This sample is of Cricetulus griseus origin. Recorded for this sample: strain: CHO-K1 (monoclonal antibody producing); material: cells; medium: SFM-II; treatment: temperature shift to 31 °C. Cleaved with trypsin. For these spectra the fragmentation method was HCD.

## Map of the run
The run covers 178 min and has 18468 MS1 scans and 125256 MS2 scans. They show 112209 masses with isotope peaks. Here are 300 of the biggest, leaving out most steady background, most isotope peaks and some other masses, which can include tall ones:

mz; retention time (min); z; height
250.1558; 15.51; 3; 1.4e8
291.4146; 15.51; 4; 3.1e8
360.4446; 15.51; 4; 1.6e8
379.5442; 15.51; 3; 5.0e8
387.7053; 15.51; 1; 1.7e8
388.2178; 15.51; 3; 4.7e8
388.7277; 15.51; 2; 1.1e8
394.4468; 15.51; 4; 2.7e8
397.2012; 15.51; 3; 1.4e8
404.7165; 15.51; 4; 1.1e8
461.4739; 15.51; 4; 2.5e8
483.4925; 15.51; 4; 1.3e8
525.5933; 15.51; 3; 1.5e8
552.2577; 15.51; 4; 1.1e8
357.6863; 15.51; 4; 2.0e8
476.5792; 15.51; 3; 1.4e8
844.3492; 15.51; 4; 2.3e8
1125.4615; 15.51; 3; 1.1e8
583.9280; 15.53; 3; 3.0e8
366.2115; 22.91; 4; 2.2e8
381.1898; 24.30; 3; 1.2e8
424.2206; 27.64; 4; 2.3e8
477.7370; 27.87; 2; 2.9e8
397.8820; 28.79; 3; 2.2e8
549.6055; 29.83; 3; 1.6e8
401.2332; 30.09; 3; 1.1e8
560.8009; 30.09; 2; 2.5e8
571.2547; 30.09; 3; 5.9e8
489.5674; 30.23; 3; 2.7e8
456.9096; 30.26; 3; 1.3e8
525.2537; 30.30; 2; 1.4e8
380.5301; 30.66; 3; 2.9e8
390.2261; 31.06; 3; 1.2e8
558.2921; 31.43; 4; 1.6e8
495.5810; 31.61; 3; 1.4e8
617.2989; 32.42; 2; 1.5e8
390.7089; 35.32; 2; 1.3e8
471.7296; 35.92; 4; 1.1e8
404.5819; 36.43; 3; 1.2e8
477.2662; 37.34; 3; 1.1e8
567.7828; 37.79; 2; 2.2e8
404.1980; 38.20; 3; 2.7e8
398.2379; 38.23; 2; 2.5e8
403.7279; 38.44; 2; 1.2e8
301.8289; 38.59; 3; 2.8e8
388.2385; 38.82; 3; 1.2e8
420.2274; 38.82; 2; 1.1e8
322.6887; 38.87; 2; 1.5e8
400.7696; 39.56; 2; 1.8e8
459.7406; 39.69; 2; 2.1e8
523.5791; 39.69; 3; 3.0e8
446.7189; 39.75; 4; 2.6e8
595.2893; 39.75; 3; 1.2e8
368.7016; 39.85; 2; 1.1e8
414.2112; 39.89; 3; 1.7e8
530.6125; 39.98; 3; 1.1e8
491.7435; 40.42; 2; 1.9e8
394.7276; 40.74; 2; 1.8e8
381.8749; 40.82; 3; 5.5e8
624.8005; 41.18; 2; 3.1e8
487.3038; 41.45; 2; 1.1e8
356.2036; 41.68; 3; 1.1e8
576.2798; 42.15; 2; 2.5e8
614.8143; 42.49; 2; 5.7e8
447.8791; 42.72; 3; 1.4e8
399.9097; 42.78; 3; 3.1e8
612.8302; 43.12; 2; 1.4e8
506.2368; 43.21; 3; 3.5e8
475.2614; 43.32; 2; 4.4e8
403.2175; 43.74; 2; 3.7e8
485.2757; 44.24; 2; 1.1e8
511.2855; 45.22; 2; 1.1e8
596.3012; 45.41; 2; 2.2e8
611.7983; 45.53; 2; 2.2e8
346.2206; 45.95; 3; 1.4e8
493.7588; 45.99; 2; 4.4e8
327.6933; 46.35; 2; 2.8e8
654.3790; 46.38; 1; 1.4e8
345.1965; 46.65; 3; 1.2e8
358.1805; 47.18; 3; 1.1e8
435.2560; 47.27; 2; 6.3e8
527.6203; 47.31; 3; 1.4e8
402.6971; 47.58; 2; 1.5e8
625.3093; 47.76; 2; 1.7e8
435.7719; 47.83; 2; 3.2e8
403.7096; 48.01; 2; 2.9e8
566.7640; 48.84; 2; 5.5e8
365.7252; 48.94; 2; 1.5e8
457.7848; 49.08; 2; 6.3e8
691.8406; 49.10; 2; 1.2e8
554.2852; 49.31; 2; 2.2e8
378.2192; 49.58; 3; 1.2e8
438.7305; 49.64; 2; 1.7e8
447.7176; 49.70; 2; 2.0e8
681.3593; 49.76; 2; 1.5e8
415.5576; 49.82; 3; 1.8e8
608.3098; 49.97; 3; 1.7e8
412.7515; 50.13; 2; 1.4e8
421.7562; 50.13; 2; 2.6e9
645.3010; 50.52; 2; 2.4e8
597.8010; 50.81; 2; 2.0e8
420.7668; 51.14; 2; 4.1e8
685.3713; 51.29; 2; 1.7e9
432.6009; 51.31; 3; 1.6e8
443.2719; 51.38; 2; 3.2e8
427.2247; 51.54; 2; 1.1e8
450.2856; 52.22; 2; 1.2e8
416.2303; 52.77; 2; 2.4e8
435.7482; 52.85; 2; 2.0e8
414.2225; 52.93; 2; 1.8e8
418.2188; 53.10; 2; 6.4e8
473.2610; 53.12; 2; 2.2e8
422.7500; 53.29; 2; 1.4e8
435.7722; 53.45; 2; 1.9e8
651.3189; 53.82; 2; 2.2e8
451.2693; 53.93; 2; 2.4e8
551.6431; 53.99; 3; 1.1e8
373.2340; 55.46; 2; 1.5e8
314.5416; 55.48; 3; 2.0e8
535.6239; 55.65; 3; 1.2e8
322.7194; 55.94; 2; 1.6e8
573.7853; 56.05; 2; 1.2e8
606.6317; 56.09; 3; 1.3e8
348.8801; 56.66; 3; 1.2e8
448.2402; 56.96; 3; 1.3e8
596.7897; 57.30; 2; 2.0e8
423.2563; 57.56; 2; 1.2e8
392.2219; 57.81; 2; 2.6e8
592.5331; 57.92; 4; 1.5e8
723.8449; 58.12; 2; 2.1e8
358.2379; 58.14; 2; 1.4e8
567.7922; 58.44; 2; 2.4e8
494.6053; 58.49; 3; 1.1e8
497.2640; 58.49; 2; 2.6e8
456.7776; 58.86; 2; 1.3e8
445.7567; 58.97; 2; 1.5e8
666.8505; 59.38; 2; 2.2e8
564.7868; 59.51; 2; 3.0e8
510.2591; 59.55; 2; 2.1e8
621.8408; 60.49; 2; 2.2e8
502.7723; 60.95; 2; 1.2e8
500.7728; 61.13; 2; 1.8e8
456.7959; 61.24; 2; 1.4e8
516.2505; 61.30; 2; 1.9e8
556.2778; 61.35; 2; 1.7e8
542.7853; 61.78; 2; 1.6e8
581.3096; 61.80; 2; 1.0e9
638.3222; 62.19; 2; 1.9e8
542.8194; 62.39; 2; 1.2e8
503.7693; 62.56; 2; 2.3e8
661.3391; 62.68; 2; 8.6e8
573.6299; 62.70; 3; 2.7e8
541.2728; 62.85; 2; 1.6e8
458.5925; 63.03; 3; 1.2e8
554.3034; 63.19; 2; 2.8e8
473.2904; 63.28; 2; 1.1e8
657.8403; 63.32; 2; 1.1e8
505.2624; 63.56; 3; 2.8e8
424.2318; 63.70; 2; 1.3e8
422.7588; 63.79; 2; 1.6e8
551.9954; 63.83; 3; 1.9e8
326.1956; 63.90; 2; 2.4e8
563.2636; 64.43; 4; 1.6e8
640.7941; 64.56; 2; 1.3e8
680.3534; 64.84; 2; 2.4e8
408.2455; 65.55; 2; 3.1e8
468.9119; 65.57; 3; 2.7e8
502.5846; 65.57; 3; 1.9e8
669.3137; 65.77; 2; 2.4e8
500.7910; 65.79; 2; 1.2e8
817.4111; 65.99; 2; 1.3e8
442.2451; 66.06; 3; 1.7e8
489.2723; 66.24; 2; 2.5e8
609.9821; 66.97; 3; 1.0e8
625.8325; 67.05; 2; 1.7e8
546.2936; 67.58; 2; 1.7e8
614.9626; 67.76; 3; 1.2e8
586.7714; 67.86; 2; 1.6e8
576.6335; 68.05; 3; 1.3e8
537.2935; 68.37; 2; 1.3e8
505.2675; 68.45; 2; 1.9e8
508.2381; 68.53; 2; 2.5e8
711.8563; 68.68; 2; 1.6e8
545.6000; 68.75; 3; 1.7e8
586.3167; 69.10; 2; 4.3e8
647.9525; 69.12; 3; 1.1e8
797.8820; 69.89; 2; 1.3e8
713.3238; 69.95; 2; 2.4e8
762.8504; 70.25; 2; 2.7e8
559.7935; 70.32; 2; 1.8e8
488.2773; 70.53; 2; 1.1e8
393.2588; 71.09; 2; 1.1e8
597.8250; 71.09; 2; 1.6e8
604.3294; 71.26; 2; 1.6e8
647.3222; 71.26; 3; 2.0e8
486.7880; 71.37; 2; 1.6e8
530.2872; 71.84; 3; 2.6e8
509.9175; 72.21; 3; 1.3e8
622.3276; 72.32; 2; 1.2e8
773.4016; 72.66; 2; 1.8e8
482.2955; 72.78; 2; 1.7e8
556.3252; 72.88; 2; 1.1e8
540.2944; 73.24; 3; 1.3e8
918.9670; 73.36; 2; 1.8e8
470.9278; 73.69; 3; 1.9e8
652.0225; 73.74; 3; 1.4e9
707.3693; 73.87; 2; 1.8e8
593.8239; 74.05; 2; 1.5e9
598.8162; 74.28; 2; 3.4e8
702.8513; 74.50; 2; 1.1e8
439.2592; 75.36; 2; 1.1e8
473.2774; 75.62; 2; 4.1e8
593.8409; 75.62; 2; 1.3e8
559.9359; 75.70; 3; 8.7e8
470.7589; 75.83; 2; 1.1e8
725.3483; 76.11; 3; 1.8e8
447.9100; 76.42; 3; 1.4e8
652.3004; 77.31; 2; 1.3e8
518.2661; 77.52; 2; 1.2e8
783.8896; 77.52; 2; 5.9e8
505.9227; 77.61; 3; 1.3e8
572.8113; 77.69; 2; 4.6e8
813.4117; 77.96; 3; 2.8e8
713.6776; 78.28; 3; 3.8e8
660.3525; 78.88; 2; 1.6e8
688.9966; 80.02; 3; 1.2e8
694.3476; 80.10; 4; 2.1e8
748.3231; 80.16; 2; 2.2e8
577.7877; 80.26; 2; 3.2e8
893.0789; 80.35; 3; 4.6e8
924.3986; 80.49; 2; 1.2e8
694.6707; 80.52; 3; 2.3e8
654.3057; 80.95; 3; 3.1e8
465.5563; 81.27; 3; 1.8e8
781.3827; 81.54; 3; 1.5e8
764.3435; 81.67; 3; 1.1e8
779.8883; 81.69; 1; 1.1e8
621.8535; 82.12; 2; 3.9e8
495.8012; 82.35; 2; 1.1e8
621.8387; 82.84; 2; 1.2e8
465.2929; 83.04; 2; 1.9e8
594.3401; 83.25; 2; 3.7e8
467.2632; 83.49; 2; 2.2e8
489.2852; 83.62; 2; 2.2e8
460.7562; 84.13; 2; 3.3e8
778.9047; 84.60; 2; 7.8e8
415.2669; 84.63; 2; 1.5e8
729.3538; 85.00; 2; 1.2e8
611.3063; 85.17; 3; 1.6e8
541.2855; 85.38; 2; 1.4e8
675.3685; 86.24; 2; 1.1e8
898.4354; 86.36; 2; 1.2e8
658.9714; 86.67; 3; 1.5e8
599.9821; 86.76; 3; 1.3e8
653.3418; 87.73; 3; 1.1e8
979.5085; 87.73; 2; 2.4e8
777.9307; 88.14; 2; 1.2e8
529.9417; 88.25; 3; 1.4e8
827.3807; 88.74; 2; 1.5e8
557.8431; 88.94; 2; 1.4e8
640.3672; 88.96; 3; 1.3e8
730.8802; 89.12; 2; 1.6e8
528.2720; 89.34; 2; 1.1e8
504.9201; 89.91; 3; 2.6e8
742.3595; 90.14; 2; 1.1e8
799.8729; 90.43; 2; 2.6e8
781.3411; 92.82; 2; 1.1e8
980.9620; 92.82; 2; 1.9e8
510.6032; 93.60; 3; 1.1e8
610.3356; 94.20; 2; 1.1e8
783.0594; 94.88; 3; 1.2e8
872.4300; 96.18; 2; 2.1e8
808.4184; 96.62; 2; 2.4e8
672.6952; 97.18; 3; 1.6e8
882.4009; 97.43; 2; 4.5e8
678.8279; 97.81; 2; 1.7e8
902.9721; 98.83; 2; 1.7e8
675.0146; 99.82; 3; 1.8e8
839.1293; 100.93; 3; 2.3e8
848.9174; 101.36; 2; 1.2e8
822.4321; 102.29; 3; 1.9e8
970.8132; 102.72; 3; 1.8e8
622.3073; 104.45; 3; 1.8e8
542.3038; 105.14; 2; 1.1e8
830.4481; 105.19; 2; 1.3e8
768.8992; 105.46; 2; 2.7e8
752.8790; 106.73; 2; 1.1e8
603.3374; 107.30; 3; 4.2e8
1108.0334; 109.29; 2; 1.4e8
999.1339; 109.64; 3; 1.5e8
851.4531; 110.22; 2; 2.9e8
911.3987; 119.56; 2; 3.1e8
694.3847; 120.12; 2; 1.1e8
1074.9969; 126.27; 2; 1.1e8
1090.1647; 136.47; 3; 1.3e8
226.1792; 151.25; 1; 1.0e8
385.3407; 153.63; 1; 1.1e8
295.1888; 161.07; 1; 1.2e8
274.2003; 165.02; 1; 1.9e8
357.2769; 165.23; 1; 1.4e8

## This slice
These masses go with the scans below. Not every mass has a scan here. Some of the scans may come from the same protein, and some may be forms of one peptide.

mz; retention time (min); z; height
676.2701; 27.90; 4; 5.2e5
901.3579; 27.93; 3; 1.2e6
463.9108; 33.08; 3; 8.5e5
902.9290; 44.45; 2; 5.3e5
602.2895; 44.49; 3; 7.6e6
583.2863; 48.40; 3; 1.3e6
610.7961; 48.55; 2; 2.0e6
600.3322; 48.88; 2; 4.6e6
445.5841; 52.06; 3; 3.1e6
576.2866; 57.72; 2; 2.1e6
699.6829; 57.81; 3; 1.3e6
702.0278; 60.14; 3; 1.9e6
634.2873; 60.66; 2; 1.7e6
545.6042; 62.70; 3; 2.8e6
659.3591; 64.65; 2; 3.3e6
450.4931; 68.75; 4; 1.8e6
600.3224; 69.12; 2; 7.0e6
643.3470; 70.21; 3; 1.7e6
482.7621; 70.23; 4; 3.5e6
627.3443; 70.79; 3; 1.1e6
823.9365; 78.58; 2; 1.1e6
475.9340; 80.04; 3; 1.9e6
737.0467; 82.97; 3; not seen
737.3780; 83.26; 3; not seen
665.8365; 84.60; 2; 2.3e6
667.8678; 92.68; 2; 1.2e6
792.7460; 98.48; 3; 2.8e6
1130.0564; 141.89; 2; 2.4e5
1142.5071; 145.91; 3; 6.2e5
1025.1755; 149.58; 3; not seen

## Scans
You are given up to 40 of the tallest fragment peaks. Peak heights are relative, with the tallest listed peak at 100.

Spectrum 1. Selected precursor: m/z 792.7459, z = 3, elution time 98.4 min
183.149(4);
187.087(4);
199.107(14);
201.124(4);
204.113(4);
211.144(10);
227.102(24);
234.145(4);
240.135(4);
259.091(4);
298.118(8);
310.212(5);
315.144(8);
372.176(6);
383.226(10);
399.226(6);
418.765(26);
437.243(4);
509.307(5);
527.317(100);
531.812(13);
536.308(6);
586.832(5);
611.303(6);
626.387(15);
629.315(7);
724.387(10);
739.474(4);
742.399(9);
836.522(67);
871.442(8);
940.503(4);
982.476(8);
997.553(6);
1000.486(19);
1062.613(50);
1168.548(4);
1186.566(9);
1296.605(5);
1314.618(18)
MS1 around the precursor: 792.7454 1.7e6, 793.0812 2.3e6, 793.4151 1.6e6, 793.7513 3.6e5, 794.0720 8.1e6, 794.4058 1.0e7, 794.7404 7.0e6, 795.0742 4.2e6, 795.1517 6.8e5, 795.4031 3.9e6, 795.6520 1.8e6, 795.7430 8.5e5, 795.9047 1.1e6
Interpretation: EKEELIEEWQPEPLVPPVSK
Assignment confidence: very high, 99%
Protein: Serine palmitoyltransferase 1 (SPTLC1, O54695)
Fragment ions: 527.317 (y5), 836.522 (y8), 1062.613 (y10), 418.765 (y8 2+), 227.102 (int(PE)), 1000.486 (b8), 1314.618 (b10), 626.387 (y6), 199.107 (int(PE-CO)), 531.812 (y10 2+), 211.144 (int(PL)), 724.387 (b6-H2O), 742.399 (b6), 1186.566 (b9), 982.476 (b8-H2O), 315.144 (int(WQ)), 871.442 (b7), 629.315 (b5), 536.308 (int(PEPLV)), 611.303 (b5-H2O), 372.176 (int(EEL)), 1296.605 (b10-H2O), 586.832 (y11-H2O 2+), 310.212 (int(PLV)), 509.307 (y5-H2O), 240.135 (b2-H2O), 183.149 (int(PL-CO)), 437.243 (int(PEPL)), 739.474 (y7), 259.091 (int(EE)), 1168.548 (b9-H2O), 234.145 (y2)

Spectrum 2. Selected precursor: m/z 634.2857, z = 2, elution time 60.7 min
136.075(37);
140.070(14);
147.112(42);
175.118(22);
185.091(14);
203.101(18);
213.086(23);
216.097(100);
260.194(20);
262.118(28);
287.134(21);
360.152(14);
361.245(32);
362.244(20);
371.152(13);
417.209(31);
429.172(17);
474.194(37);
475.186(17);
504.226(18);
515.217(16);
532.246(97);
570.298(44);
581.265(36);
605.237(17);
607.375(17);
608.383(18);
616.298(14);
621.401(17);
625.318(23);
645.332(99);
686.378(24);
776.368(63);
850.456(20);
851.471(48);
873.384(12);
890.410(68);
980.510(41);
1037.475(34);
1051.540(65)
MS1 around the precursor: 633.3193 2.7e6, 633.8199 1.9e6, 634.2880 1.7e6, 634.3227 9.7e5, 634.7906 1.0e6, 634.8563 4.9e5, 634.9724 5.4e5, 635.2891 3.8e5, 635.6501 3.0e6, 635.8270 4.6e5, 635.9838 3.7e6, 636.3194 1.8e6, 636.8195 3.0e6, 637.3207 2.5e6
Interpretation: ETFNMIDQNR
Assignment confidence: very high, 99%
Protein: Myosin regulatory light polypeptide 9 (LOC100773545, A0A3L7ICE3)
Fragment ions: 645.332 (y5), 532.246 (y4), 890.410 (y7), 776.368 (y6), 474.194 (b4-H2O), 1037.475 (y8), 262.118 (int(FN)), 213.086 (b2-H2O), 175.118 (y1), 203.101 (a2), 605.237 (b5-H2O), 515.217 (y4-NH3), 360.152 (b3-H2O), 873.384 (y7-NH3)

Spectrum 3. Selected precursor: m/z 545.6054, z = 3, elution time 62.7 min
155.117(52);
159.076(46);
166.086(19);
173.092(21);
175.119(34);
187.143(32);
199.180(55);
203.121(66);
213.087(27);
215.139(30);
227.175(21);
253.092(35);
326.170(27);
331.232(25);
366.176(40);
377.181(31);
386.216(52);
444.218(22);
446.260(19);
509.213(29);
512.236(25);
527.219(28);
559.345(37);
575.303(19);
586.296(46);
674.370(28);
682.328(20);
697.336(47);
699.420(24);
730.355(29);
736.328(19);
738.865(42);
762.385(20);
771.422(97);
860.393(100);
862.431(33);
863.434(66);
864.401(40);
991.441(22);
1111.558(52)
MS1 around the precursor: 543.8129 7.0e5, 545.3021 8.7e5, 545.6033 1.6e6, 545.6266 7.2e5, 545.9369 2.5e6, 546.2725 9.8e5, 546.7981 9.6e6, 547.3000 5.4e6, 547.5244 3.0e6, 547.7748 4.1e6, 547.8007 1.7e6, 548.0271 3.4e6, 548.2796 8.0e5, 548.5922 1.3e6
Interpretation: GTLDHPDQPDLDAIK
Assignment confidence: very high, 99%
Protein: CUGBP Elav-like family member 1 isoform X1 (Celf1, A0A9J7GB75)
Fragment ions: 771.422 (y7), 1111.558 (y10), 386.216 (y7 2+), 159.076 (b2), 738.865 (y13 2+), 366.176 (int(LDH)), 559.345 (y5), 730.355 (y13-NH3 2+), 674.370 (y6), 326.170 (int(PDL)), 331.232 (y3), 512.236 (int(PDLDA)), 682.328 (y12 2+), 736.328 (b7), 446.260 (y4)

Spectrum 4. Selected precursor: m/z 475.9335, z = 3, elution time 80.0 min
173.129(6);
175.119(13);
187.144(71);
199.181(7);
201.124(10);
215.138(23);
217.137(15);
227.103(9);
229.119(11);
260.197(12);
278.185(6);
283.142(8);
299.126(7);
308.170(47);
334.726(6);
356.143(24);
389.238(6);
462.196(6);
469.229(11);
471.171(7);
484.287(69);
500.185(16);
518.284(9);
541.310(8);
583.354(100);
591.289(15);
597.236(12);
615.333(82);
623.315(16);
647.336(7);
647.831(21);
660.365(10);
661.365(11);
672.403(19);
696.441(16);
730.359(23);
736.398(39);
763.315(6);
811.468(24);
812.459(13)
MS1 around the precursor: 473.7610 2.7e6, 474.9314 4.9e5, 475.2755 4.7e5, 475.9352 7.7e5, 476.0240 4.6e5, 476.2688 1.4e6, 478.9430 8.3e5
Interpretation: LRVDVLDPEELK
Assignment confidence: very high, 99%
Protein: Putative UPF0368 protein Cxorf26 like protein (H671_xg20247, A0A061HUS1)
Fragment ions: 583.354 (b5), 615.333 (y5), 484.287 (b4), 308.170 (y5 2+), 811.468 (b7), 356.143 (int(PEE)), 730.359 (y6), 696.441 (b6), 260.197 (y2), 469.229 (int(PEEL)), 229.119 (int(LD)), 201.124 (int(LD-CO)), 227.103 (int(PE)), 518.284 (y4), 471.171 (int(DPEE)), 389.238 (y3)

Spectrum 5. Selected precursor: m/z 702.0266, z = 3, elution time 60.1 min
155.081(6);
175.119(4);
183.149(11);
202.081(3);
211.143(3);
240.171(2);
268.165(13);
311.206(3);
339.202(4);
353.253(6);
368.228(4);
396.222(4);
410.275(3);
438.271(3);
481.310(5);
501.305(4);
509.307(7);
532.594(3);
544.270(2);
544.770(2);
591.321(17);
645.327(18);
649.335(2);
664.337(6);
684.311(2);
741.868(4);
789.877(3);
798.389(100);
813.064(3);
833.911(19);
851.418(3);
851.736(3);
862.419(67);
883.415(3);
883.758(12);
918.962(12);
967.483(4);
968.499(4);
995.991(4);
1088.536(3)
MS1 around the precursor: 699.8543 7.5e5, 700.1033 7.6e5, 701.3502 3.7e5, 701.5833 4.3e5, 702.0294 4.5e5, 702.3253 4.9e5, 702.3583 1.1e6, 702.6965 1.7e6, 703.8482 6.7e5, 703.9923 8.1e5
Interpretation: LGPLGAP[+15.9949]GEDGRP[+15.9949]GPP[+15.9949]GSVGIR
Assignment confidence: very low, 35%
Protein: Collagen alpha-2(V) chain isoform X2 (LOC100759871, A0A8C2M1I7), if the peptide is right
Fragment ions: 798.389 (y16 2+), 862.419 (y18 2+), 833.911 (y17 2+), 645.327 (y20 3+), 591.321 (y12 2+), 268.165 (b3), 918.962 (y19 2+), 183.149 (int(PL-CO)), 509.307 (b6), 664.337 (y21 3+), 155.081 (int(GP)), 481.310 (a6), 967.483 (y20 2+), 339.202 (int(PLGA)), 995.991 (y21 2+), 741.868 (y15 2+), 175.119 (y1), 211.143 (int(PL)), 789.877 (y16-NH3 2+), 438.271 (b5), 410.275 (a5), 240.171 (a3)

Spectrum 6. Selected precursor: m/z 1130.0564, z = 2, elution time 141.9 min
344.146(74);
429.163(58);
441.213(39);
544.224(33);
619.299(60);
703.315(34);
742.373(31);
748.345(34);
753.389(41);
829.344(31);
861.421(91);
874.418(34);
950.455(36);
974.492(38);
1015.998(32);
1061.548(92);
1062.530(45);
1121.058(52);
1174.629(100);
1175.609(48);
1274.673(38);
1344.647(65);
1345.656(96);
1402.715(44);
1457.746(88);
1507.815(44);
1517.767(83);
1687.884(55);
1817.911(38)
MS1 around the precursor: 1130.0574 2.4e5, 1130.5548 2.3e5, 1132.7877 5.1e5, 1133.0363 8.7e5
Interpretation: EVDVEGLDEVLSLLEMGNAAR
Assignment confidence: very high, 99%
Protein: Kinesin-like protein KIF7 isoform X2 (Kif7, A0A9J7FNA5)
Fragment ions: 1174.629 (y11), 1061.548 (y10), 861.421 (y8), 1517.767 (y14), 344.146 (b3), 619.299 (y6), 1687.884 (y16), 1121.058 (precursor-H2O 2+), 1402.715 (y13), 974.492 (y9), 748.345 (y7), 1015.998 (y19 2+), 742.373 (b7)

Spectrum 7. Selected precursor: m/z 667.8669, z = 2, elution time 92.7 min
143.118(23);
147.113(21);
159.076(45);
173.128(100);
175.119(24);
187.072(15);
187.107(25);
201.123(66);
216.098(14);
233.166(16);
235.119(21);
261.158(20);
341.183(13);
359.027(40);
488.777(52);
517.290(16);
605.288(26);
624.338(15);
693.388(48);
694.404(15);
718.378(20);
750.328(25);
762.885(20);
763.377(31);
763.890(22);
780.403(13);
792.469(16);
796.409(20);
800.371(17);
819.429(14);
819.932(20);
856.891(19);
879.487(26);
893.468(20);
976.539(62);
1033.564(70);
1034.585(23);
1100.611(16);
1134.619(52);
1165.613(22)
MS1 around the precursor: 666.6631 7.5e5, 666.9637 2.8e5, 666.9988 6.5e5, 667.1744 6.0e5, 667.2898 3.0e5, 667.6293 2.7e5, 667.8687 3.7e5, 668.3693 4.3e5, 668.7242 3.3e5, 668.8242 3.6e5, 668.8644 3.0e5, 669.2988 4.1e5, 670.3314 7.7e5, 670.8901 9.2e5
Interpretation: SLTGPSVYELIR
Assignment confidence: very high, 99%
Protein: Parkinson disease 7 domain-containing protein 1 (H671_3g9882, A0A061IEP5)
Fragment ions: 173.128 (a2), 1033.564 (y9), 201.123 (b2), 976.539 (y8), 1134.619 (y10), 488.777 (y8 2+), 693.388 (y5), 159.076 (int(TG)), 879.487 (y7), 187.107 (int(SV)), 175.119 (y1), 792.469 (y6), 517.290 (y9 2+), 624.338 (b7-H2O), 341.183 (b4-H2O)

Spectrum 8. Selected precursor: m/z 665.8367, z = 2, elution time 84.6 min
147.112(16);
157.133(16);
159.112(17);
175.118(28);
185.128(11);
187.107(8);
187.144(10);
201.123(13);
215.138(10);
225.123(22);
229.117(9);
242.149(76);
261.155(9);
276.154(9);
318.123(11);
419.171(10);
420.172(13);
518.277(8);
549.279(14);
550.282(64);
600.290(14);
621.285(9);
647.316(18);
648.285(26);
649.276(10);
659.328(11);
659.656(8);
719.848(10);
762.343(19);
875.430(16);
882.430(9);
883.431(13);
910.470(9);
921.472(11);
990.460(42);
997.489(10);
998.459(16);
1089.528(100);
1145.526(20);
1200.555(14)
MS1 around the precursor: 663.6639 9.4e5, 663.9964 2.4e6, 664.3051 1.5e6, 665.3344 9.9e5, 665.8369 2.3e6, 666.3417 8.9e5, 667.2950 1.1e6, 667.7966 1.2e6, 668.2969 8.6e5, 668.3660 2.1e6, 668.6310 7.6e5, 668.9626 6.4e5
Interpretation: LQVDLDELEEK
Assignment confidence: very high, 99%
Protein: TATA element modulatory factor (Tmf1, G3GS63)
Fragment ions: 1089.528 (y9), 242.149 (b2), 990.460 (y8), 225.123 (b2-NH3), 762.343 (y6), 647.316 (y5), 875.430 (y7), 147.112 (y1), 600.290 (y10-H2O 2+), 1200.555 (y10-NH3), 201.123 (int(DL-CO)), 229.117 (int(DL)), 276.154 (y2), 518.277 (y4)

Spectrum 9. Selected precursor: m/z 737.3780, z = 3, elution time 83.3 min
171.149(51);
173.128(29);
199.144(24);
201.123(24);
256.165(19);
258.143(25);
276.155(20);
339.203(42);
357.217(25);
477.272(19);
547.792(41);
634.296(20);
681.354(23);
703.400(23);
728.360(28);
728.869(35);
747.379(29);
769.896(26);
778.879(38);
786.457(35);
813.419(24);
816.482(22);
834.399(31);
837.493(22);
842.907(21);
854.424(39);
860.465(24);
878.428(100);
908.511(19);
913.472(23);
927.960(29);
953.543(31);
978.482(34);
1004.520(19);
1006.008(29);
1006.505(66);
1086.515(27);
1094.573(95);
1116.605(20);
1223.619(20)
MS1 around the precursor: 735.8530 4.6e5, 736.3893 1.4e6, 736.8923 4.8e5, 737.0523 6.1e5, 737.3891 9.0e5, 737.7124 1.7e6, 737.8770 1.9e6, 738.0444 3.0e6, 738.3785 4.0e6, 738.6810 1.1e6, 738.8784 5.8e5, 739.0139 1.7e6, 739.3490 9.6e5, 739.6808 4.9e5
Interpretation: VVGESLSPALHLQ[+0.9840]LEESTGSR
Assignment confidence: moderate, 80%
Protein: Serine palmitoyltransferase 1 (SPTLC1, O54695), if the peptide is right
Fragment ions: 878.428 (y8), 1006.505 (y19 2+), 171.149 (a2), 953.543 (b10), 769.896 (y14 2+), 199.144 (b2), 813.419 (y15 2+), 913.472 (y17 2+), 256.165 (b3)

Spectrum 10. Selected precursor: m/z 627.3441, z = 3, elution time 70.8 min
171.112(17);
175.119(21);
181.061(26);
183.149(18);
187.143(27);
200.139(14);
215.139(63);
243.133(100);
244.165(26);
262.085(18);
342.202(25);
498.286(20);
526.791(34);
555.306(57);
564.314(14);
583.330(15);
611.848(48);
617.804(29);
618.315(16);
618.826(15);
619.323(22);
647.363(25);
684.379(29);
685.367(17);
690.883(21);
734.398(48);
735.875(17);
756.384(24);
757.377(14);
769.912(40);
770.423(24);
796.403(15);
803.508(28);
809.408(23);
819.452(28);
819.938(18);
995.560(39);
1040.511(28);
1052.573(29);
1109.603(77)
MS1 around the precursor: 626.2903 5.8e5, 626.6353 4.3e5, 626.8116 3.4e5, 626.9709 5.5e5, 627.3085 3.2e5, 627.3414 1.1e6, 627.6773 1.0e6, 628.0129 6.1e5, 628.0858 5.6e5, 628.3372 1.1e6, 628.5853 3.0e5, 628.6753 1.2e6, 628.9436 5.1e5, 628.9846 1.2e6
Interpretation: LEVASSALGGPTLTHAVTR
Assignment confidence: very high, 99%
Protein: Ubiquitin carboxyl-terminal hydrolase 24 (Usp24, A0A9J7GRV1)
Fragment ions: 243.133 (b2), 1109.603 (y11), 215.139 (a2), 555.306 (y11 2+), 611.848 (y12 2+), 734.398 (y15 2+), 769.912 (y16 2+), 995.560 (y9), 526.791 (y10 2+), 684.379 (y6), 1052.573 (y10), 819.452 (y17 2+), 342.202 (b3), 647.363 (y13 2+), 690.883 (y14 2+), 175.119 (y1), 498.286 (y9 2+), 171.112 (int(VA)), 583.330 (y5)

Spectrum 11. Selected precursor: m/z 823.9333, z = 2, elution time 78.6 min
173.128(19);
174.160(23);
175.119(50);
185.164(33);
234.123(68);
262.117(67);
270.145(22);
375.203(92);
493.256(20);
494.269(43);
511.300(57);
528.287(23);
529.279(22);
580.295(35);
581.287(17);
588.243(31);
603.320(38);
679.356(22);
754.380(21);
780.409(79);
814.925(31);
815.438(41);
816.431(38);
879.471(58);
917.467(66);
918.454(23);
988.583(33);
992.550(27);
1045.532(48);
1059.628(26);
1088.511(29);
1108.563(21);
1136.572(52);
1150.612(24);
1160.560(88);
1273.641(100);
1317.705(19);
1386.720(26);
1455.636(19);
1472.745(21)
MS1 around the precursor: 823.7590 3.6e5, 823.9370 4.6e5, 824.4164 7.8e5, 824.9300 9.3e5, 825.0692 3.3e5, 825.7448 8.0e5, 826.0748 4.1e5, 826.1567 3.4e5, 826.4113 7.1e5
Interpretation: [+42.0106]-MREEAPAPLVPPAAR
Assignment confidence: high, 90%
Protein: Methylosome protein WDR77 (Wdr77, A0A9J7JBS8)
Fragment ions: 511.300 (y5), 1136.572 (b10), 175.119 (y1), 494.269 (y5-NH3), 988.583 (y10), 814.925 (precursor-H2O 2+), 588.243 (b4), 1059.628 (y11), 1472.745 (b14), 1317.705 (y13)

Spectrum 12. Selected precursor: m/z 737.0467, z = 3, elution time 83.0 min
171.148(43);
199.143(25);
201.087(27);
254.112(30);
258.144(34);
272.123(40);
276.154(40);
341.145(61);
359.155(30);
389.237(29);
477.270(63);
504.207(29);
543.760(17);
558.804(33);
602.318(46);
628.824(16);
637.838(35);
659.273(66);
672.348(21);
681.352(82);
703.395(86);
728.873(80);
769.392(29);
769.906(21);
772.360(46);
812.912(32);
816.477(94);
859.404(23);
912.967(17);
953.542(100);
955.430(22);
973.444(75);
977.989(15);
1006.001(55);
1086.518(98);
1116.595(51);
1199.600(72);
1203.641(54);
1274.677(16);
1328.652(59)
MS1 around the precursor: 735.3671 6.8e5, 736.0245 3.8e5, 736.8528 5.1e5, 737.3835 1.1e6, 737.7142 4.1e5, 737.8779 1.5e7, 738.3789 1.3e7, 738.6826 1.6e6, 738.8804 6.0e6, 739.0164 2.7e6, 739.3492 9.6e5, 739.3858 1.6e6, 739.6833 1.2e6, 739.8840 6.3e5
Interpretation: VVGESLSPALHLQLEESTGSR
Assignment confidence: high, 90%
Protein: Serine palmitoyltransferase 1 (SPTLC1, O54695)
Fragment ions: 953.542 (b10), 1006.001 (y19 2+), 1203.641 (b12), 171.148 (a2), 812.912 (y15 2+), 769.392 (y14 2+), 199.143 (b2), 672.348 (b7), 912.967 (y17 2+), 628.824 (y11 2+)

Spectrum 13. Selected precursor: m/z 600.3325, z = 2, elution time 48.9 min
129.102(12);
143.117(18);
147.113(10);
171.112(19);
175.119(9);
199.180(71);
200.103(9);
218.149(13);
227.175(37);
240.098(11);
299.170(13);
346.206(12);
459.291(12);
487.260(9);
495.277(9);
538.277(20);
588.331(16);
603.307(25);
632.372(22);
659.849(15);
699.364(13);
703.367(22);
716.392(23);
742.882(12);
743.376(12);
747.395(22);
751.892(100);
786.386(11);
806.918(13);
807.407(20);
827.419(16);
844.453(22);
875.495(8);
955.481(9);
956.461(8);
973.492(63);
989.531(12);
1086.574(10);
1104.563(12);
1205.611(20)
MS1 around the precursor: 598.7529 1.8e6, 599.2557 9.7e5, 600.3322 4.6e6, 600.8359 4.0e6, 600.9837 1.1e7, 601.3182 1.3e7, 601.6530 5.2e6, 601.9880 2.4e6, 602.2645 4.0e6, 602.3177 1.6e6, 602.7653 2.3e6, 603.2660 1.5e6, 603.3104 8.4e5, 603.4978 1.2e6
Interpretation: LLEQQELQAK
Assignment confidence: very high, 99%
Protein: Nucleolar protein 10 (Nol10, G3HB02)
Fragment ions: 199.180 (a2), 973.492 (y8), 227.175 (b2), 716.392 (y6), 844.453 (y7), 827.419 (y7-NH3), 588.331 (y5), 218.149 (y2), 699.364 (y6-NH3), 129.102 (y1-H2O), 459.291 (y4), 346.206 (y3), 1086.574 (y9), 147.113 (y1), 200.103 (int(QA)), 955.481 (y8-H2O), 956.461 (y8-NH3)
Another precursor seems to contribute: VAQPSITDNKDGTVTVR [z=3] - 171.112 (b2), 175.119 (y1), 299.170 (b3), 632.372 (y6), 747.395 (y7), 875.495 (y8), 989.531 (y9), 1104.563 (y10), 1205.611 (y11)

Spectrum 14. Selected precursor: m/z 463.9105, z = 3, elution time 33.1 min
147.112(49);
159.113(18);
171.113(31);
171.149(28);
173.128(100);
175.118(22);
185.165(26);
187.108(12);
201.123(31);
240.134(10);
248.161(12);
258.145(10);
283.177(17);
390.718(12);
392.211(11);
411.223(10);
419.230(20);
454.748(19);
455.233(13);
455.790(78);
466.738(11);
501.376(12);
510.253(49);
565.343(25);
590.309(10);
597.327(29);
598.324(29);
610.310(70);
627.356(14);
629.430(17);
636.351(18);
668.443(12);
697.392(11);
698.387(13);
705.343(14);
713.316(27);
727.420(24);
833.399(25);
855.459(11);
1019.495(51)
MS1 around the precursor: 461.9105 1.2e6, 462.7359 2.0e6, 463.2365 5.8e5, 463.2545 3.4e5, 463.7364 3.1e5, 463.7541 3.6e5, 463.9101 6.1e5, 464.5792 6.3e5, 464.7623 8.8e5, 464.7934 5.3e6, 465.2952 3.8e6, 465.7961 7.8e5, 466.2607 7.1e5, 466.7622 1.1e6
Interpretation: AVSISVQDKEGEK
Assignment confidence: very high, 99%
Protein: Putative UPF0368 protein Cxorf26 like protein (H671_xg20247, A0A061HUS1)
Fragment ions: 610.310 (y11 2+), 1019.495 (y9), 510.253 (y9 2+), 147.112 (y1), 171.113 (b2), 833.399 (y7), 705.343 (y6), 466.738 (y8 2+), 240.134 (b3-H2O), 590.309 (y5), 258.145 (b3)

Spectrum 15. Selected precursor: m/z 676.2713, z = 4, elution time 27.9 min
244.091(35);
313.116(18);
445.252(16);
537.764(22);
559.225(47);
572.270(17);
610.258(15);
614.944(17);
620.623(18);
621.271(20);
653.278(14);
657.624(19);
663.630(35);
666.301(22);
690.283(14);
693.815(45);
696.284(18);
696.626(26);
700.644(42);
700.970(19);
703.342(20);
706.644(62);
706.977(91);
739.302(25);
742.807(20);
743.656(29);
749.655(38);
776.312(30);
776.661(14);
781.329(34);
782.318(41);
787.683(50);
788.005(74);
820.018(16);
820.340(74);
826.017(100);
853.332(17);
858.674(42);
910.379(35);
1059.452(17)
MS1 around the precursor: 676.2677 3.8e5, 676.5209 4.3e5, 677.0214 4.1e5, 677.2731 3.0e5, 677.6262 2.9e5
Interpretation: GADNEEEESEKGADS[+79.9663]GGEKEEGVNR
Assignment confidence: very high, 98%
Protein: Putative UPF0368 protein Cxorf26 like protein (H671_xg20247, A0A061HUS1)
Fragment ions: 820.340 (y22 3+), 693.815 (y14-H3PO4 2+), 858.674 (y23 3+), 782.318 (y21 3+), 244.091 (b3), 739.302 (y20 3+), 537.764 (y10 2+), 742.807 (y14 2+), 703.342 (y6), 621.271 (y11 2+), 696.284 (y19 3+), 1059.452 (y20-H3PO4 2+), 572.270 (y11-H3PO4 2+), 445.252 (y4), 610.258 (y17 3+), 653.278 (y18 3+)

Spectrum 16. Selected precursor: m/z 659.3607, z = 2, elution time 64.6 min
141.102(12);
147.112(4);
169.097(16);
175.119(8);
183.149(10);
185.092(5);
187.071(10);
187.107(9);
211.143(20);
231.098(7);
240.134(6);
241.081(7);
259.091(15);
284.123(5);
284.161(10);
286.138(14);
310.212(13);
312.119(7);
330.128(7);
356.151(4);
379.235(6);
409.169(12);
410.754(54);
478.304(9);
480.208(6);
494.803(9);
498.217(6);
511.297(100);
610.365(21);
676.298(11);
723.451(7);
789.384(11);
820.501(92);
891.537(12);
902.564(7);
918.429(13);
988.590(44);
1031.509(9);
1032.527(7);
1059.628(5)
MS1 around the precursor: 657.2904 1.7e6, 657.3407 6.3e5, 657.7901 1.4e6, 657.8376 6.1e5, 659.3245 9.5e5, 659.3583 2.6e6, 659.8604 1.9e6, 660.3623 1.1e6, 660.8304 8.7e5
Compared with scan 11, this peptide measures about 329.15 Da lighter. The peaks in common include that scan's y1, y5, y10 and y11. Shifted by that mass: that scan's b4 to 259.091 (b2 here).
Interpretation: EEAPAPLVPPAAR
Assignment confidence: very high, 99%
Protein: Methylosome protein WDR77 (Wdr77, A0A9J7JBS8)
Fragment ions: 511.297 (y5), 820.501 (y8), 410.754 (y8 2+), 988.590 (y10), 610.365 (y6), 211.143 (int(PL)), 169.097 (int(AP)), 259.091 (b2), 310.212 (int(PLV)), 409.169 (b4-H2O), 891.537 (y9), 141.102 (int(AP-CO)), 183.149 (int(PL-CO)), 494.803 (y10 2+), 478.304 (int(PAPLV)), 175.119 (y1), 241.081 (b2-H2O), 723.451 (y7), 312.119 (b3-H2O), 231.098 (a2), 330.128 (b3), 379.235 (int(PAPL)), 480.208 (b5-H2O), 240.134 (int(APA)), 498.217 (b5), 1059.628 (y11)

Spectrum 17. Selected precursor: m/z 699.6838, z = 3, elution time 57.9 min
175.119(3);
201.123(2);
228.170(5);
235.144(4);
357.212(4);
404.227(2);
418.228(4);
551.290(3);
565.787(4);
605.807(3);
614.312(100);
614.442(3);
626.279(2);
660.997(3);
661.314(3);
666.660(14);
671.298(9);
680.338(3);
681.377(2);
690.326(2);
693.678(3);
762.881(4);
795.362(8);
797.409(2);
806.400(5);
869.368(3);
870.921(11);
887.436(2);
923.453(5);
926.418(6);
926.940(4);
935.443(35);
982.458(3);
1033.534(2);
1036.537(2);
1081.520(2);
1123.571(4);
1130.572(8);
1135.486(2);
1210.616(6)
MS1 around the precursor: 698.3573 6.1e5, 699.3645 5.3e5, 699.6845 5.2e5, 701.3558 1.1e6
Interpretation: VKEESSNISSLKDEFTQR
Assignment confidence: very high, 99%
Protein: TATA element modulatory factor (Tmf1, G3GS63)
Fragment ions: 935.443 (y16 2+), 666.660 (y17 3+), 870.921 (y15 2+), 795.362 (y6), 1210.616 (y10), 228.170 (b2), 806.400 (y14 2+), 923.453 (y7), 926.940 (y16-NH3 2+), 357.212 (b3), 1123.571 (y9), 762.881 (y13 2+), 680.338 (y5), 693.678 (precursor-H2O 3+), 551.290 (y4), 175.119 (y1), 605.807 (y10 2+), 1036.537 (y8), 887.436 (b8), 404.227 (y3)

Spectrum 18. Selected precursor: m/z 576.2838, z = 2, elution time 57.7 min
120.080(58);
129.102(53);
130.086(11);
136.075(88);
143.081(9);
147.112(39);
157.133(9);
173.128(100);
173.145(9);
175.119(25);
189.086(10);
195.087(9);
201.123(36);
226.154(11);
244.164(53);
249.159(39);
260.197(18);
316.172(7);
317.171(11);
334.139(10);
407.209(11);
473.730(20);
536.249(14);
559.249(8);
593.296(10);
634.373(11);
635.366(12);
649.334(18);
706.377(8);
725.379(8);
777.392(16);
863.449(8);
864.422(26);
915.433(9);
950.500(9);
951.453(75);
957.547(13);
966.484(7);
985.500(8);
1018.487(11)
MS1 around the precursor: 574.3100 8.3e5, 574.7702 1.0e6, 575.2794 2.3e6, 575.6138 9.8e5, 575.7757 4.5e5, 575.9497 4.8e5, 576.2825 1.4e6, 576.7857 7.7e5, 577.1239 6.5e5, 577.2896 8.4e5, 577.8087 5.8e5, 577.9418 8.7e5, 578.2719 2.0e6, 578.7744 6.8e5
Interpretation: SLSSQIETMR
Assignment confidence: high, 90%
Protein: Collagen alpha-2(V) chain isoform X2 (LOC100759871, A0A8C2M1I7)
Fragment ions: 173.128 (a2), 951.453 (y8), 201.123 (b2), 864.422 (y7), 175.119 (y1), 649.334 (y5), 777.392 (y6), 536.249 (y4), 407.209 (y3)

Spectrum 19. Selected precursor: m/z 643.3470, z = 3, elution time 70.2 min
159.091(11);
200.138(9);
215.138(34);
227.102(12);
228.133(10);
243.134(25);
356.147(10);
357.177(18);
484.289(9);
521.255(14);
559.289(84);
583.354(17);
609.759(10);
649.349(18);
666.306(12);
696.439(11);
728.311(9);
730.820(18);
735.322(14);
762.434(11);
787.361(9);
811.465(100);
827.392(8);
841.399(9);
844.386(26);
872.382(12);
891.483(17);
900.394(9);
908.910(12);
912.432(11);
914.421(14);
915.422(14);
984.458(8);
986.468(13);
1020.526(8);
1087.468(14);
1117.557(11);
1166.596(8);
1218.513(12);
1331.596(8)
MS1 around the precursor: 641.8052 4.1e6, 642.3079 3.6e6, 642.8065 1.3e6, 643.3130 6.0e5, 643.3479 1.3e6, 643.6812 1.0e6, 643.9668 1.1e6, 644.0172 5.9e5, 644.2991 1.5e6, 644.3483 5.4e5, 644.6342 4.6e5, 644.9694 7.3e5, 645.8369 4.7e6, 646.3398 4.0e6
Against scan 4, the neutral mass is about 502.24 Da heavier. The peaks in common include that scan's b4, b5, b6 and b7. Shifted by that mass, divided by the ion's charge: that scan's y2 to 762.434 (y7 here), y3 to 891.483 (y8 here), y4 to 1020.526 (y9 here), y5 2+ to 559.289 (y10 2+ here).
Interpretation: LRVDVLDPEELKSESAK
Assignment confidence: very high, 99%
Protein: Putative UPF0368 protein Cxorf26 like protein (H671_xg20247, A0A061HUS1)
Fragment ions: 811.465 (b7), 559.289 (y10 2+), 649.349 (y6), 583.354 (b5), 891.483 (y8), 521.255 (y5), 227.102 (int(PE)), 696.439 (b6), 762.434 (y7), 356.147 (int(PEE)), 200.138 (y2-H2O), 484.289 (b4), 1020.526 (y9), 1166.596 (b10)
Another precursor seems to contribute: IENLELMSQHGC[+57.0215]NAWK [z=3] - 243.134 (b2), 357.177 (b3), 735.322 (y6), 872.382 (y7), 1087.468 (y9), 1218.513 (y10), 1331.596 (y11)

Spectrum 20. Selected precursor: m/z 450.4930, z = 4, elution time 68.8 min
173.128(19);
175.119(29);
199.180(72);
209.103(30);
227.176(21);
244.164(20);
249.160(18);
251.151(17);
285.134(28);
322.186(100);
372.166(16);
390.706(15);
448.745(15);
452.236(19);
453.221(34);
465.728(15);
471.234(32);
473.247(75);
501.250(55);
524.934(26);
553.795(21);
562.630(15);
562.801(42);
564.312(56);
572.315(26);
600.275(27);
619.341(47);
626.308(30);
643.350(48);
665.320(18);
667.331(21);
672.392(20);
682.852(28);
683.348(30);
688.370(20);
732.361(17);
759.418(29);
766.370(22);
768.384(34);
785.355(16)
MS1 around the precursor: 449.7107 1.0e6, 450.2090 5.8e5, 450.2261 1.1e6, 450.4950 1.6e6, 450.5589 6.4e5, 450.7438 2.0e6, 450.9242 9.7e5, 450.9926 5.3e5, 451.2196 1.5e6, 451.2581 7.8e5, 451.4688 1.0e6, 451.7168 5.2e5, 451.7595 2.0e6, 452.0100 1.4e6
Interpretation: LLAHLADDLGHAVPNSR
Assignment confidence: very high, 99%
Protein: Large ribosomal subunit protein mL50 (Mrpl50, A0A3L7I2Z5)
Fragment ions: 473.247 (y4), 199.180 (a2), 501.250 (y14 3+), 643.350 (y6), 626.308 (y12 2+), 683.348 (y13 2+ iso1), 175.119 (y1), 682.852 (y13 2+), 572.315 (y5), 524.934 (y15 3+), 227.176 (b2), 390.706 (y7 2+), 562.630 (y16 3+)
Another precursor seems to contribute: HFSVEGQLEFR [z=3] - 285.134 (b2), 322.186 (y2), 372.166 (b3), 471.234 (b4), 564.312 (y4), 600.275 (b5), 785.355 (b7)

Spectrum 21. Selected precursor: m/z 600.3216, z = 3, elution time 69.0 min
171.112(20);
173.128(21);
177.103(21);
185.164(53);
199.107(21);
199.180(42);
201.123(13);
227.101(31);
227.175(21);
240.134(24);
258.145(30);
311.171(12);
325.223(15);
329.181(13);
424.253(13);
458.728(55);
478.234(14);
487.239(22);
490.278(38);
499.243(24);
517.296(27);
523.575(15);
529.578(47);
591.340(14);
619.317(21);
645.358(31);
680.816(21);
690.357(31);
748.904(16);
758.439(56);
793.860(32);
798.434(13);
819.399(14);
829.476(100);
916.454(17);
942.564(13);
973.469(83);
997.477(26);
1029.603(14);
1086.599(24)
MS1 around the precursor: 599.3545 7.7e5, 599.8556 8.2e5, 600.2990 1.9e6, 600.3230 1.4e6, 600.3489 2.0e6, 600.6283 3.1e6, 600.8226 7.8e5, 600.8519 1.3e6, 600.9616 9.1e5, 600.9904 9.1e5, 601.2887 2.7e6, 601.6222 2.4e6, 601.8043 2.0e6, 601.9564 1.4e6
Interpretation: LLAHLADDLGHAVPNSR
Assignment confidence: low, 45%
Protein: Large ribosomal subunit protein mL50 (Mrpl50, A0A3L7I2Z5), if the peptide is right
Fragment ions: 199.180 (a2), 227.175 (b2)
Another precursor seems to contribute: ILGPEAEPAFR [z=2] - 490.278 (y4), 619.317 (y5), 690.357 (y6), 819.399 (y7), 916.454 (y8), 973.469 (y9)

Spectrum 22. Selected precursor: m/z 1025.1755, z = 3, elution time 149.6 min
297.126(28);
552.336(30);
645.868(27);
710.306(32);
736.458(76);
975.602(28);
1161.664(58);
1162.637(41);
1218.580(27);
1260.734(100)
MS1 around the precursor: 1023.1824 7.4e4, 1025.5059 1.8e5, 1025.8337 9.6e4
Interpretation: LPIIDLAPVDIGNTDQEFGIEIGPVC[+57.0215]FM
Assignment confidence: low, 60%
Protein: Collagen alpha-2(V) chain isoform X2 (LOC100759871, A0A8C2M1I7), if the peptide is right
Fragment ions: 736.458 (b7), 710.306 (y6), 552.336 (b5), 297.126 (y2)

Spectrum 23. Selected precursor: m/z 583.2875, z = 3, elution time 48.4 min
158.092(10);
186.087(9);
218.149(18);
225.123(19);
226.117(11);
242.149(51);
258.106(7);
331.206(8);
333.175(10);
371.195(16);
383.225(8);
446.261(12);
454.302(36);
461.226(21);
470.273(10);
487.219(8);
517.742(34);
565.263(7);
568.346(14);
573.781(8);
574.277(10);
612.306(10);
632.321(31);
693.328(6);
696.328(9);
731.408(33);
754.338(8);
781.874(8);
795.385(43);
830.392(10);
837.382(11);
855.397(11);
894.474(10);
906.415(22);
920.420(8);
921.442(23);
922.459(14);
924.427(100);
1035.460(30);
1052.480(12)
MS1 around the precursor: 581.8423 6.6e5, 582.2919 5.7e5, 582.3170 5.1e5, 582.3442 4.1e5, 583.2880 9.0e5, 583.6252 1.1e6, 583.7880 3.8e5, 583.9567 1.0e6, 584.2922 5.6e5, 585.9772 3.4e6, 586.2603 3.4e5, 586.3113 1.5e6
Interpretation: NASSTLSSAVHSQCVTR
Assignment confidence: low, 60%
Protein: Methylosome protein WDR77 (Wdr77, A0A9J7JBS8), if the peptide is right
Fragment ions: 830.392 (y7), 158.092 (a2), 574.277 (b6), 186.087 (b2), 781.874 (y15 2+), 693.328 (y6)

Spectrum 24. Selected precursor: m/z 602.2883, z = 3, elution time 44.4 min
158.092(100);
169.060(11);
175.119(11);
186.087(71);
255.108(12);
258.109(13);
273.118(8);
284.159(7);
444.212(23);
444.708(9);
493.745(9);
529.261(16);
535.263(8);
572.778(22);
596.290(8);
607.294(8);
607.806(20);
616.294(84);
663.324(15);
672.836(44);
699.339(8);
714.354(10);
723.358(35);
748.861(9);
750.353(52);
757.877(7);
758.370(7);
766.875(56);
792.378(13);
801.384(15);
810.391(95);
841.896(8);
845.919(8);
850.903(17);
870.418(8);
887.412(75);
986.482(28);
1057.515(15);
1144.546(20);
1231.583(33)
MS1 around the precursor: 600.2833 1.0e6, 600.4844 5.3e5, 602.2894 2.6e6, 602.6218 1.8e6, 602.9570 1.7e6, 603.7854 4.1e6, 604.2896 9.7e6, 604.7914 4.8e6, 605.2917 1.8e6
Interpretation: NASSTLSSAVHSQC[+57.0215]VTR
Assignment confidence: very high, 99%
Protein: Methylosome protein WDR77 (Wdr77, A0A9J7JBS8)
Fragment ions: 158.092 (a2), 810.391 (y15 2+), 616.294 (y11 2+), 887.412 (y7), 186.087 (b2), 766.875 (y14 2+), 750.353 (y6), 672.836 (y12 2+), 723.358 (y13 2+), 1231.583 (y11), 986.482 (y8), 444.212 (y7 2+), 572.778 (y10 2+), 1144.546 (y10), 529.261 (y9 2+), 663.324 (y5), 1057.515 (y9), 255.108 (b3-H2O), 169.060 (b2-NH3), 175.119 (y1), 714.354 (y13-H2O 2+), 493.745 (y8 2+), 596.290 (precursor-H2O 3+), 535.263 (y4), 845.919 (y16 2+), 273.118 (b3), 607.294 (y11-H2O 2+), 758.370 (y14-NH3 2+), 757.877 (y14-H2O 2+)

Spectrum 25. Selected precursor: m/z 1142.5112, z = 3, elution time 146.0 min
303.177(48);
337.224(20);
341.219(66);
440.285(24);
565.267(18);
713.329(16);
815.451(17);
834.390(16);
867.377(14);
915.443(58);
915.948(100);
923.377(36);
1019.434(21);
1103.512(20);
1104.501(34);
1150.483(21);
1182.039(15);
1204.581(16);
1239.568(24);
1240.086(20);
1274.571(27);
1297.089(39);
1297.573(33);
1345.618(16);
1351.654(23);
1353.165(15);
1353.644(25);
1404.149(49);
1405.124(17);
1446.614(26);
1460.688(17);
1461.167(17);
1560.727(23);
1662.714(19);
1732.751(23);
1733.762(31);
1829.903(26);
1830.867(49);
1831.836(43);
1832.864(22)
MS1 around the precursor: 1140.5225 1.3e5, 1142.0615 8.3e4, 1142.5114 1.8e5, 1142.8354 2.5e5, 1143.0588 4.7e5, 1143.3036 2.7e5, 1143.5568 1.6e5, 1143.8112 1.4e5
Interpretation: NPTDEYLDAMMNEAPGPIN[+0.9840]FTMFLTMFGEK
Assignment confidence: very low, 35%
Next best: NPTDEYLDAMMNEAPGPINFTMFLTMFGEK as its M+1 isotope - very low, 35%; NPTDEYLDAMMN[+0.9840]EAPGPINFTMFLTMFGEK - very low, 10%
Protein: Myosin regulatory light polypeptide 9 (LOC100773545, A0A3L7ICE3), if the peptide is right
Fragment ions (best match): 915.948 (y16 2+), 1830.867 (y16), 1297.089 (y23 2+), 1104.501 (y29 3+), 1353.644 (y24 2+), 1239.568 (y22 2+), 1351.654 (y11), 1019.434 (b9), 1150.483 (b10), 1103.512 (y9), 1204.581 (y10)

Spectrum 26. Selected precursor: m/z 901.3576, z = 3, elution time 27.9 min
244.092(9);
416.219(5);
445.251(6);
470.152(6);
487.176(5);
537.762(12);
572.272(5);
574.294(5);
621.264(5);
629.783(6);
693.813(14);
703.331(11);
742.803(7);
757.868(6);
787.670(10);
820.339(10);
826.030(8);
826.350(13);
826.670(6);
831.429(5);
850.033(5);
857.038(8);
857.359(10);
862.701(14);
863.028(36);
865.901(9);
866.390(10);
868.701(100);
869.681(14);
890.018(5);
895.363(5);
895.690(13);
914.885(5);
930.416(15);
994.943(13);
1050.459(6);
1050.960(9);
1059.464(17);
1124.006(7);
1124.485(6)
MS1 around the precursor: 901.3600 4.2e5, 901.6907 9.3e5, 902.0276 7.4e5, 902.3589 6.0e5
The same neutral mass as scan 15, in a different charge state and at about the same time. Shared peaks include that scan's b3, y4, y6, y10 2+, y11 2+ and y14 2+.
Interpretation: GADNEEEESEKGADS[+79.9663]GGEKEEGVNR
Assignment confidence: very high, 98%
Protein: Putative UPF0368 protein Cxorf26 like protein (H671_xg20247, A0A061HUS1)
Fragment ions: 868.701 (precursor-H3PO4 3+), 1059.464 (y20-H3PO4 2+), 930.416 (y18-H3PO4 2+), 693.813 (y14-H3PO4 2+), 994.943 (y19-H3PO4 2+), 895.690 (precursor-NH3 3+), 537.762 (y10 2+), 703.331 (y6), 244.092 (b3), 865.901 (y17-H3PO4 2+), 742.803 (y14 2+), 445.251 (y4), 757.868 (y15-H3PO4 2+), 629.783 (y12-H3PO4 2+), 470.152 (b5-NH3), 572.272 (y11-H3PO4 2+), 487.176 (b5), 621.264 (y11 2+), 831.429 (y7), 416.219 (y7 2+), 895.363 (precursor-H2O 3+), 574.294 (y5), 914.885 (y17 2+)

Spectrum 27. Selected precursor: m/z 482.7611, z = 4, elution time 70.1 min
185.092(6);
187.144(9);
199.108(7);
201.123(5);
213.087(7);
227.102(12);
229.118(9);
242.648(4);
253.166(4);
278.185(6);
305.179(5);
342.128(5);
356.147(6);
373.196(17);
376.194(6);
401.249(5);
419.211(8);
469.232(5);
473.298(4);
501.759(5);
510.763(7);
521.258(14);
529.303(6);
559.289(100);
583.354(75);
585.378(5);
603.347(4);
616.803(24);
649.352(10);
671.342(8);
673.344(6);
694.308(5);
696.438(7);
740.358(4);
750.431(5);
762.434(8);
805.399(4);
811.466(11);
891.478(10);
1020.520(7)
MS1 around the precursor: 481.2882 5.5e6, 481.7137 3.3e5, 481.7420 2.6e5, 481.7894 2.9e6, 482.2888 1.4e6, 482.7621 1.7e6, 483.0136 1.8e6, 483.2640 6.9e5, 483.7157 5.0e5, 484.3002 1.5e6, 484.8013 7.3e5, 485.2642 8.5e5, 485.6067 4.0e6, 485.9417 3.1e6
The same neutral mass as scan 19, in a different charge state and at about the same time. The peaks in common include scan 19's b6, b7, y5, y6, y7, y8, y9 and y10 2+.
Interpretation: LRVDVLDPEELKSESAK
Assignment confidence: very high, 99%
Protein: Putative UPF0368 protein Cxorf26 like protein (H671_xg20247, A0A061HUS1)
Fragment ions: 559.289 (y10 2+), 583.354 (b5), 616.803 (y11 2+), 373.196 (y10 3+), 521.258 (y5), 227.102 (int(PE)), 811.466 (b7), 891.478 (y8), 649.352 (y6), 229.118 (int(LD)), 762.434 (y7), 696.438 (b6), 1020.520 (y9), 510.763 (y9 2+), 199.108 (int(PE-CO)), 213.087 (int(DP)), 673.344 (y12 2+), 356.147 (int(PEE)), 185.092 (int(DP-CO)), 305.179 (y3), 201.123 (y2-NH3), 342.128 (int(DPE)), 469.232 (int(PEEL)), 501.759 (y9-H2O 2+), 242.648 (b4 2+), 253.166 (b2-NH3)

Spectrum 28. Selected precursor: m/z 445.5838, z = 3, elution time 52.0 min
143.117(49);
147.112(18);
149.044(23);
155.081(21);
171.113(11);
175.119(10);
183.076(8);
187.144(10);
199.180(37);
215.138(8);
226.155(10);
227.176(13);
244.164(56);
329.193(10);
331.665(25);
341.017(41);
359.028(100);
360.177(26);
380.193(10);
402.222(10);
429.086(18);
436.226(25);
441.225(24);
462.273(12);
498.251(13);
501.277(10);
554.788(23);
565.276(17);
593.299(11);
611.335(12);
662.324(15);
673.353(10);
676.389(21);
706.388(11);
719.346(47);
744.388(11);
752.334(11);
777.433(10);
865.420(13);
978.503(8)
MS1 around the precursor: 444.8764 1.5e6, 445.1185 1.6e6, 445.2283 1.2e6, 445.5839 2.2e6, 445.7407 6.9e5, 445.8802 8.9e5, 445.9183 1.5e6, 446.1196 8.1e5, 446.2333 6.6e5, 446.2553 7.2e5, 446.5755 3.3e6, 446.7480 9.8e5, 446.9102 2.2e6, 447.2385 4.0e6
Interpretation: LLLNHASDNIPK
Assignment confidence: very high, 99%
Protein: DNA replication complex GINS protein PSF2 (Gins2, A0A3L7HTU3)
Fragment ions: 244.164 (y2), 199.180 (a2), 441.225 (y8 2+), 554.788 (y10 2+), 147.112 (y1), 498.251 (y9 2+), 227.176 (b2), 611.335 (y11 2+), 744.388 (y7), 673.353 (y6), 226.155 (y2-H2O), 978.503 (b9)

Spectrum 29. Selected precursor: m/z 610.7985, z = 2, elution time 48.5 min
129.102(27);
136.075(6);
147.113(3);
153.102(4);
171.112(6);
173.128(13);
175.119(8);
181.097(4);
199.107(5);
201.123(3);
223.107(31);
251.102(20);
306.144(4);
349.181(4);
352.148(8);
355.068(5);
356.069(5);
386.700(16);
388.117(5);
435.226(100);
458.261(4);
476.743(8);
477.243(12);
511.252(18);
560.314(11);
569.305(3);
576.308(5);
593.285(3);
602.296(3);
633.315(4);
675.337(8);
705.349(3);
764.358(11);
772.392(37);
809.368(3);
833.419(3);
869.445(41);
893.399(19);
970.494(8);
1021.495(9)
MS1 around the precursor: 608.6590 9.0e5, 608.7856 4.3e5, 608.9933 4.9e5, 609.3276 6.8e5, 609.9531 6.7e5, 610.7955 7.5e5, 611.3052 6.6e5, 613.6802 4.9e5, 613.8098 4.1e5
Interpretation: SYTPPDGLQSR
Assignment confidence: very high, 99%
Protein: Large ribosomal subunit protein mL50 (Mrpl50, A0A3L7I2Z5)
Fragment ions: 435.226 (y8 2+), 869.445 (y8), 772.392 (y7), 223.107 (a2), 251.102 (b2), 511.252 (int(PDGLQ)), 386.700 (y7 2+), 560.314 (y5), 352.148 (b3), 675.337 (y6), 970.494 (y9), 175.119 (y1), 476.743 (y9-H2O 2+), 136.075 (Imm-Y), 171.112 (int(GL)), 199.107 (int(TP)), 181.097 (int(TP-H2O))
Another precursor seems to contribute: SLKEMEESIR [z=2] - 201.123 (b2), 458.261 (b4), 633.315 (y5), 764.358 (y6), 893.399 (y7), 1021.495 (y8)

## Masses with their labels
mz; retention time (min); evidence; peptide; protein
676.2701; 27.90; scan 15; GADNEEEESEKGADS[+79.9663]GGEKEEGVNR; Putative UPF0368 protein Cxorf26 like protein (A0A061HUS1)
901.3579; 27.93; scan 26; GADNEEEESEKGADS[+79.9663]GGEKEEGVNR; Putative UPF0368 protein Cxorf26 like protein (A0A061HUS1)
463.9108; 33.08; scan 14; AVSISVQDKEGEK; Putative UPF0368 protein Cxorf26 like protein (A0A061HUS1)
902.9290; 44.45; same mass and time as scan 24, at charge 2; NASSTLSSAVHSQC[+57.0215]VTR; Wdr77
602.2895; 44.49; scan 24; NASSTLSSAVHSQC[+57.0215]VTR; Wdr77
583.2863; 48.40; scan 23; NASSTLSSAVHSQCVTR (uncertain); Wdr77, if the peptide is right
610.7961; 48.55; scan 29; SYTPPDGLQSR; Mrpl50
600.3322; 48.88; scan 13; LLEQQELQAK; Nol10
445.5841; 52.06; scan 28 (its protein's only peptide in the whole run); LLLNHASDNIPK; Gins2 (rests on one peptide)
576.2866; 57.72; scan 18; SLSSQIETMR; Collagen alpha-2(V) chain isoform X2 (A0A8C2M1I7)
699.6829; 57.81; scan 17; VKEESSNISSLKDEFTQR; Tmf1
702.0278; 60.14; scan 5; LGPLGAP[+15.9949]GEDGRP[+15.9949]GPP[+15.9949]GSVGIR (only a guess); Collagen alpha-2(V) chain isoform X2 (A0A8C2M1I7), if the peptide is right
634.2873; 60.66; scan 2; ETFNMIDQNR; Myosin regulatory light polypeptide 9 (A0A3L7ICE3)
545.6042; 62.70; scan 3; GTLDHPDQPDLDAIK; Celf1
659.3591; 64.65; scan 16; EEAPAPLVPPAAR; Wdr77
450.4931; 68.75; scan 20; LLAHLADDLGHAVPNSR; Mrpl50
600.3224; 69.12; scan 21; LLAHLADDLGHAVPNSR (only a guess); Mrpl50, if the peptide is right
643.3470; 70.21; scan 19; LRVDVLDPEELKSESAK; Putative UPF0368 protein Cxorf26 like protein (A0A061HUS1)
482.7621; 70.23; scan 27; LRVDVLDPEELKSESAK; Putative UPF0368 protein Cxorf26 like protein (A0A061HUS1)
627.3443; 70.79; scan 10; LEVASSALGGPTLTHAVTR; Usp24
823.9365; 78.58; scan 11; [+42.0106]-MREEAPAPLVPPAAR; Wdr77
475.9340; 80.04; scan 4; LRVDVLDPEELK; Putative UPF0368 protein Cxorf26 like protein (A0A061HUS1)
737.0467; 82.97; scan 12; VVGESLSPALHLQLEESTGSR; SPTLC1
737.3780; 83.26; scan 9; VVGESLSPALHLQ[+0.9840]LEESTGSR (uncertain); SPTLC1, if the peptide is right
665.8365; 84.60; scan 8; LQVDLDELEEK; Tmf1
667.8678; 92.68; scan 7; SLTGPSVYELIR; Parkinson disease 7 domain-containing protein 1 (A0A061IEP5)
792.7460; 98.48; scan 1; EKEELIEEWQPEPLVPPVSK; SPTLC1
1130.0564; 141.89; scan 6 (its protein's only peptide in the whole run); EVDVEGLDEVLSLLEMGNAAR; Kif7 (rests on one peptide)
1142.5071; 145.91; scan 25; NPTDEYLDAMMNEAPGPIN[+0.9840]FTMFLTMFGEK (only a guess); Myosin regulatory light polypeptide 9 (A0A3L7ICE3), if the peptide is right
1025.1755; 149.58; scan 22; LPIIDLAPVDIGNTDQEFGIEIGPVC[+57.0215]FM (uncertain); Collagen alpha-2(V) chain isoform X2 (A0A8C2M1I7), if the peptide is right

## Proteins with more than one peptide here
- Scans 1 and 12: 2 peptides of Serine palmitoyltransferase 1 (SPTLC1, O54695). These scans cover residues 56-75 and 385-405 of its 473 residues. Scan 9 may belong here too.
- Scans 4, 14, 15, 19, 26 and 27: 4 peptides of Putative UPF0368 protein Cxorf26 like protein (H671_xg20247, A0A061HUS1). These scans cover residues 82-98 and 157-194 of its 210 residues.
- Scans 8 and 17: 2 peptides of TATA element modulatory factor (Tmf1, G3GS63). These scans cover residues 490-507 and 643-653 of its 1094 residues.
- Scans 11, 16 and 24: 3 peptides of Methylosome protein WDR77 (Wdr77, A0A9J7JBS8). These scans cover residues 1-15 and 244-260 of its 342 residues. Scan 23 may belong here too.
- Scans 20 and 29: 2 peptides of Large ribosomal subunit protein mL50 (Mrpl50, A0A3L7I2Z5). These scans cover residues 60-70 and 101-117 of its 159 residues. Scan 21 may belong here too.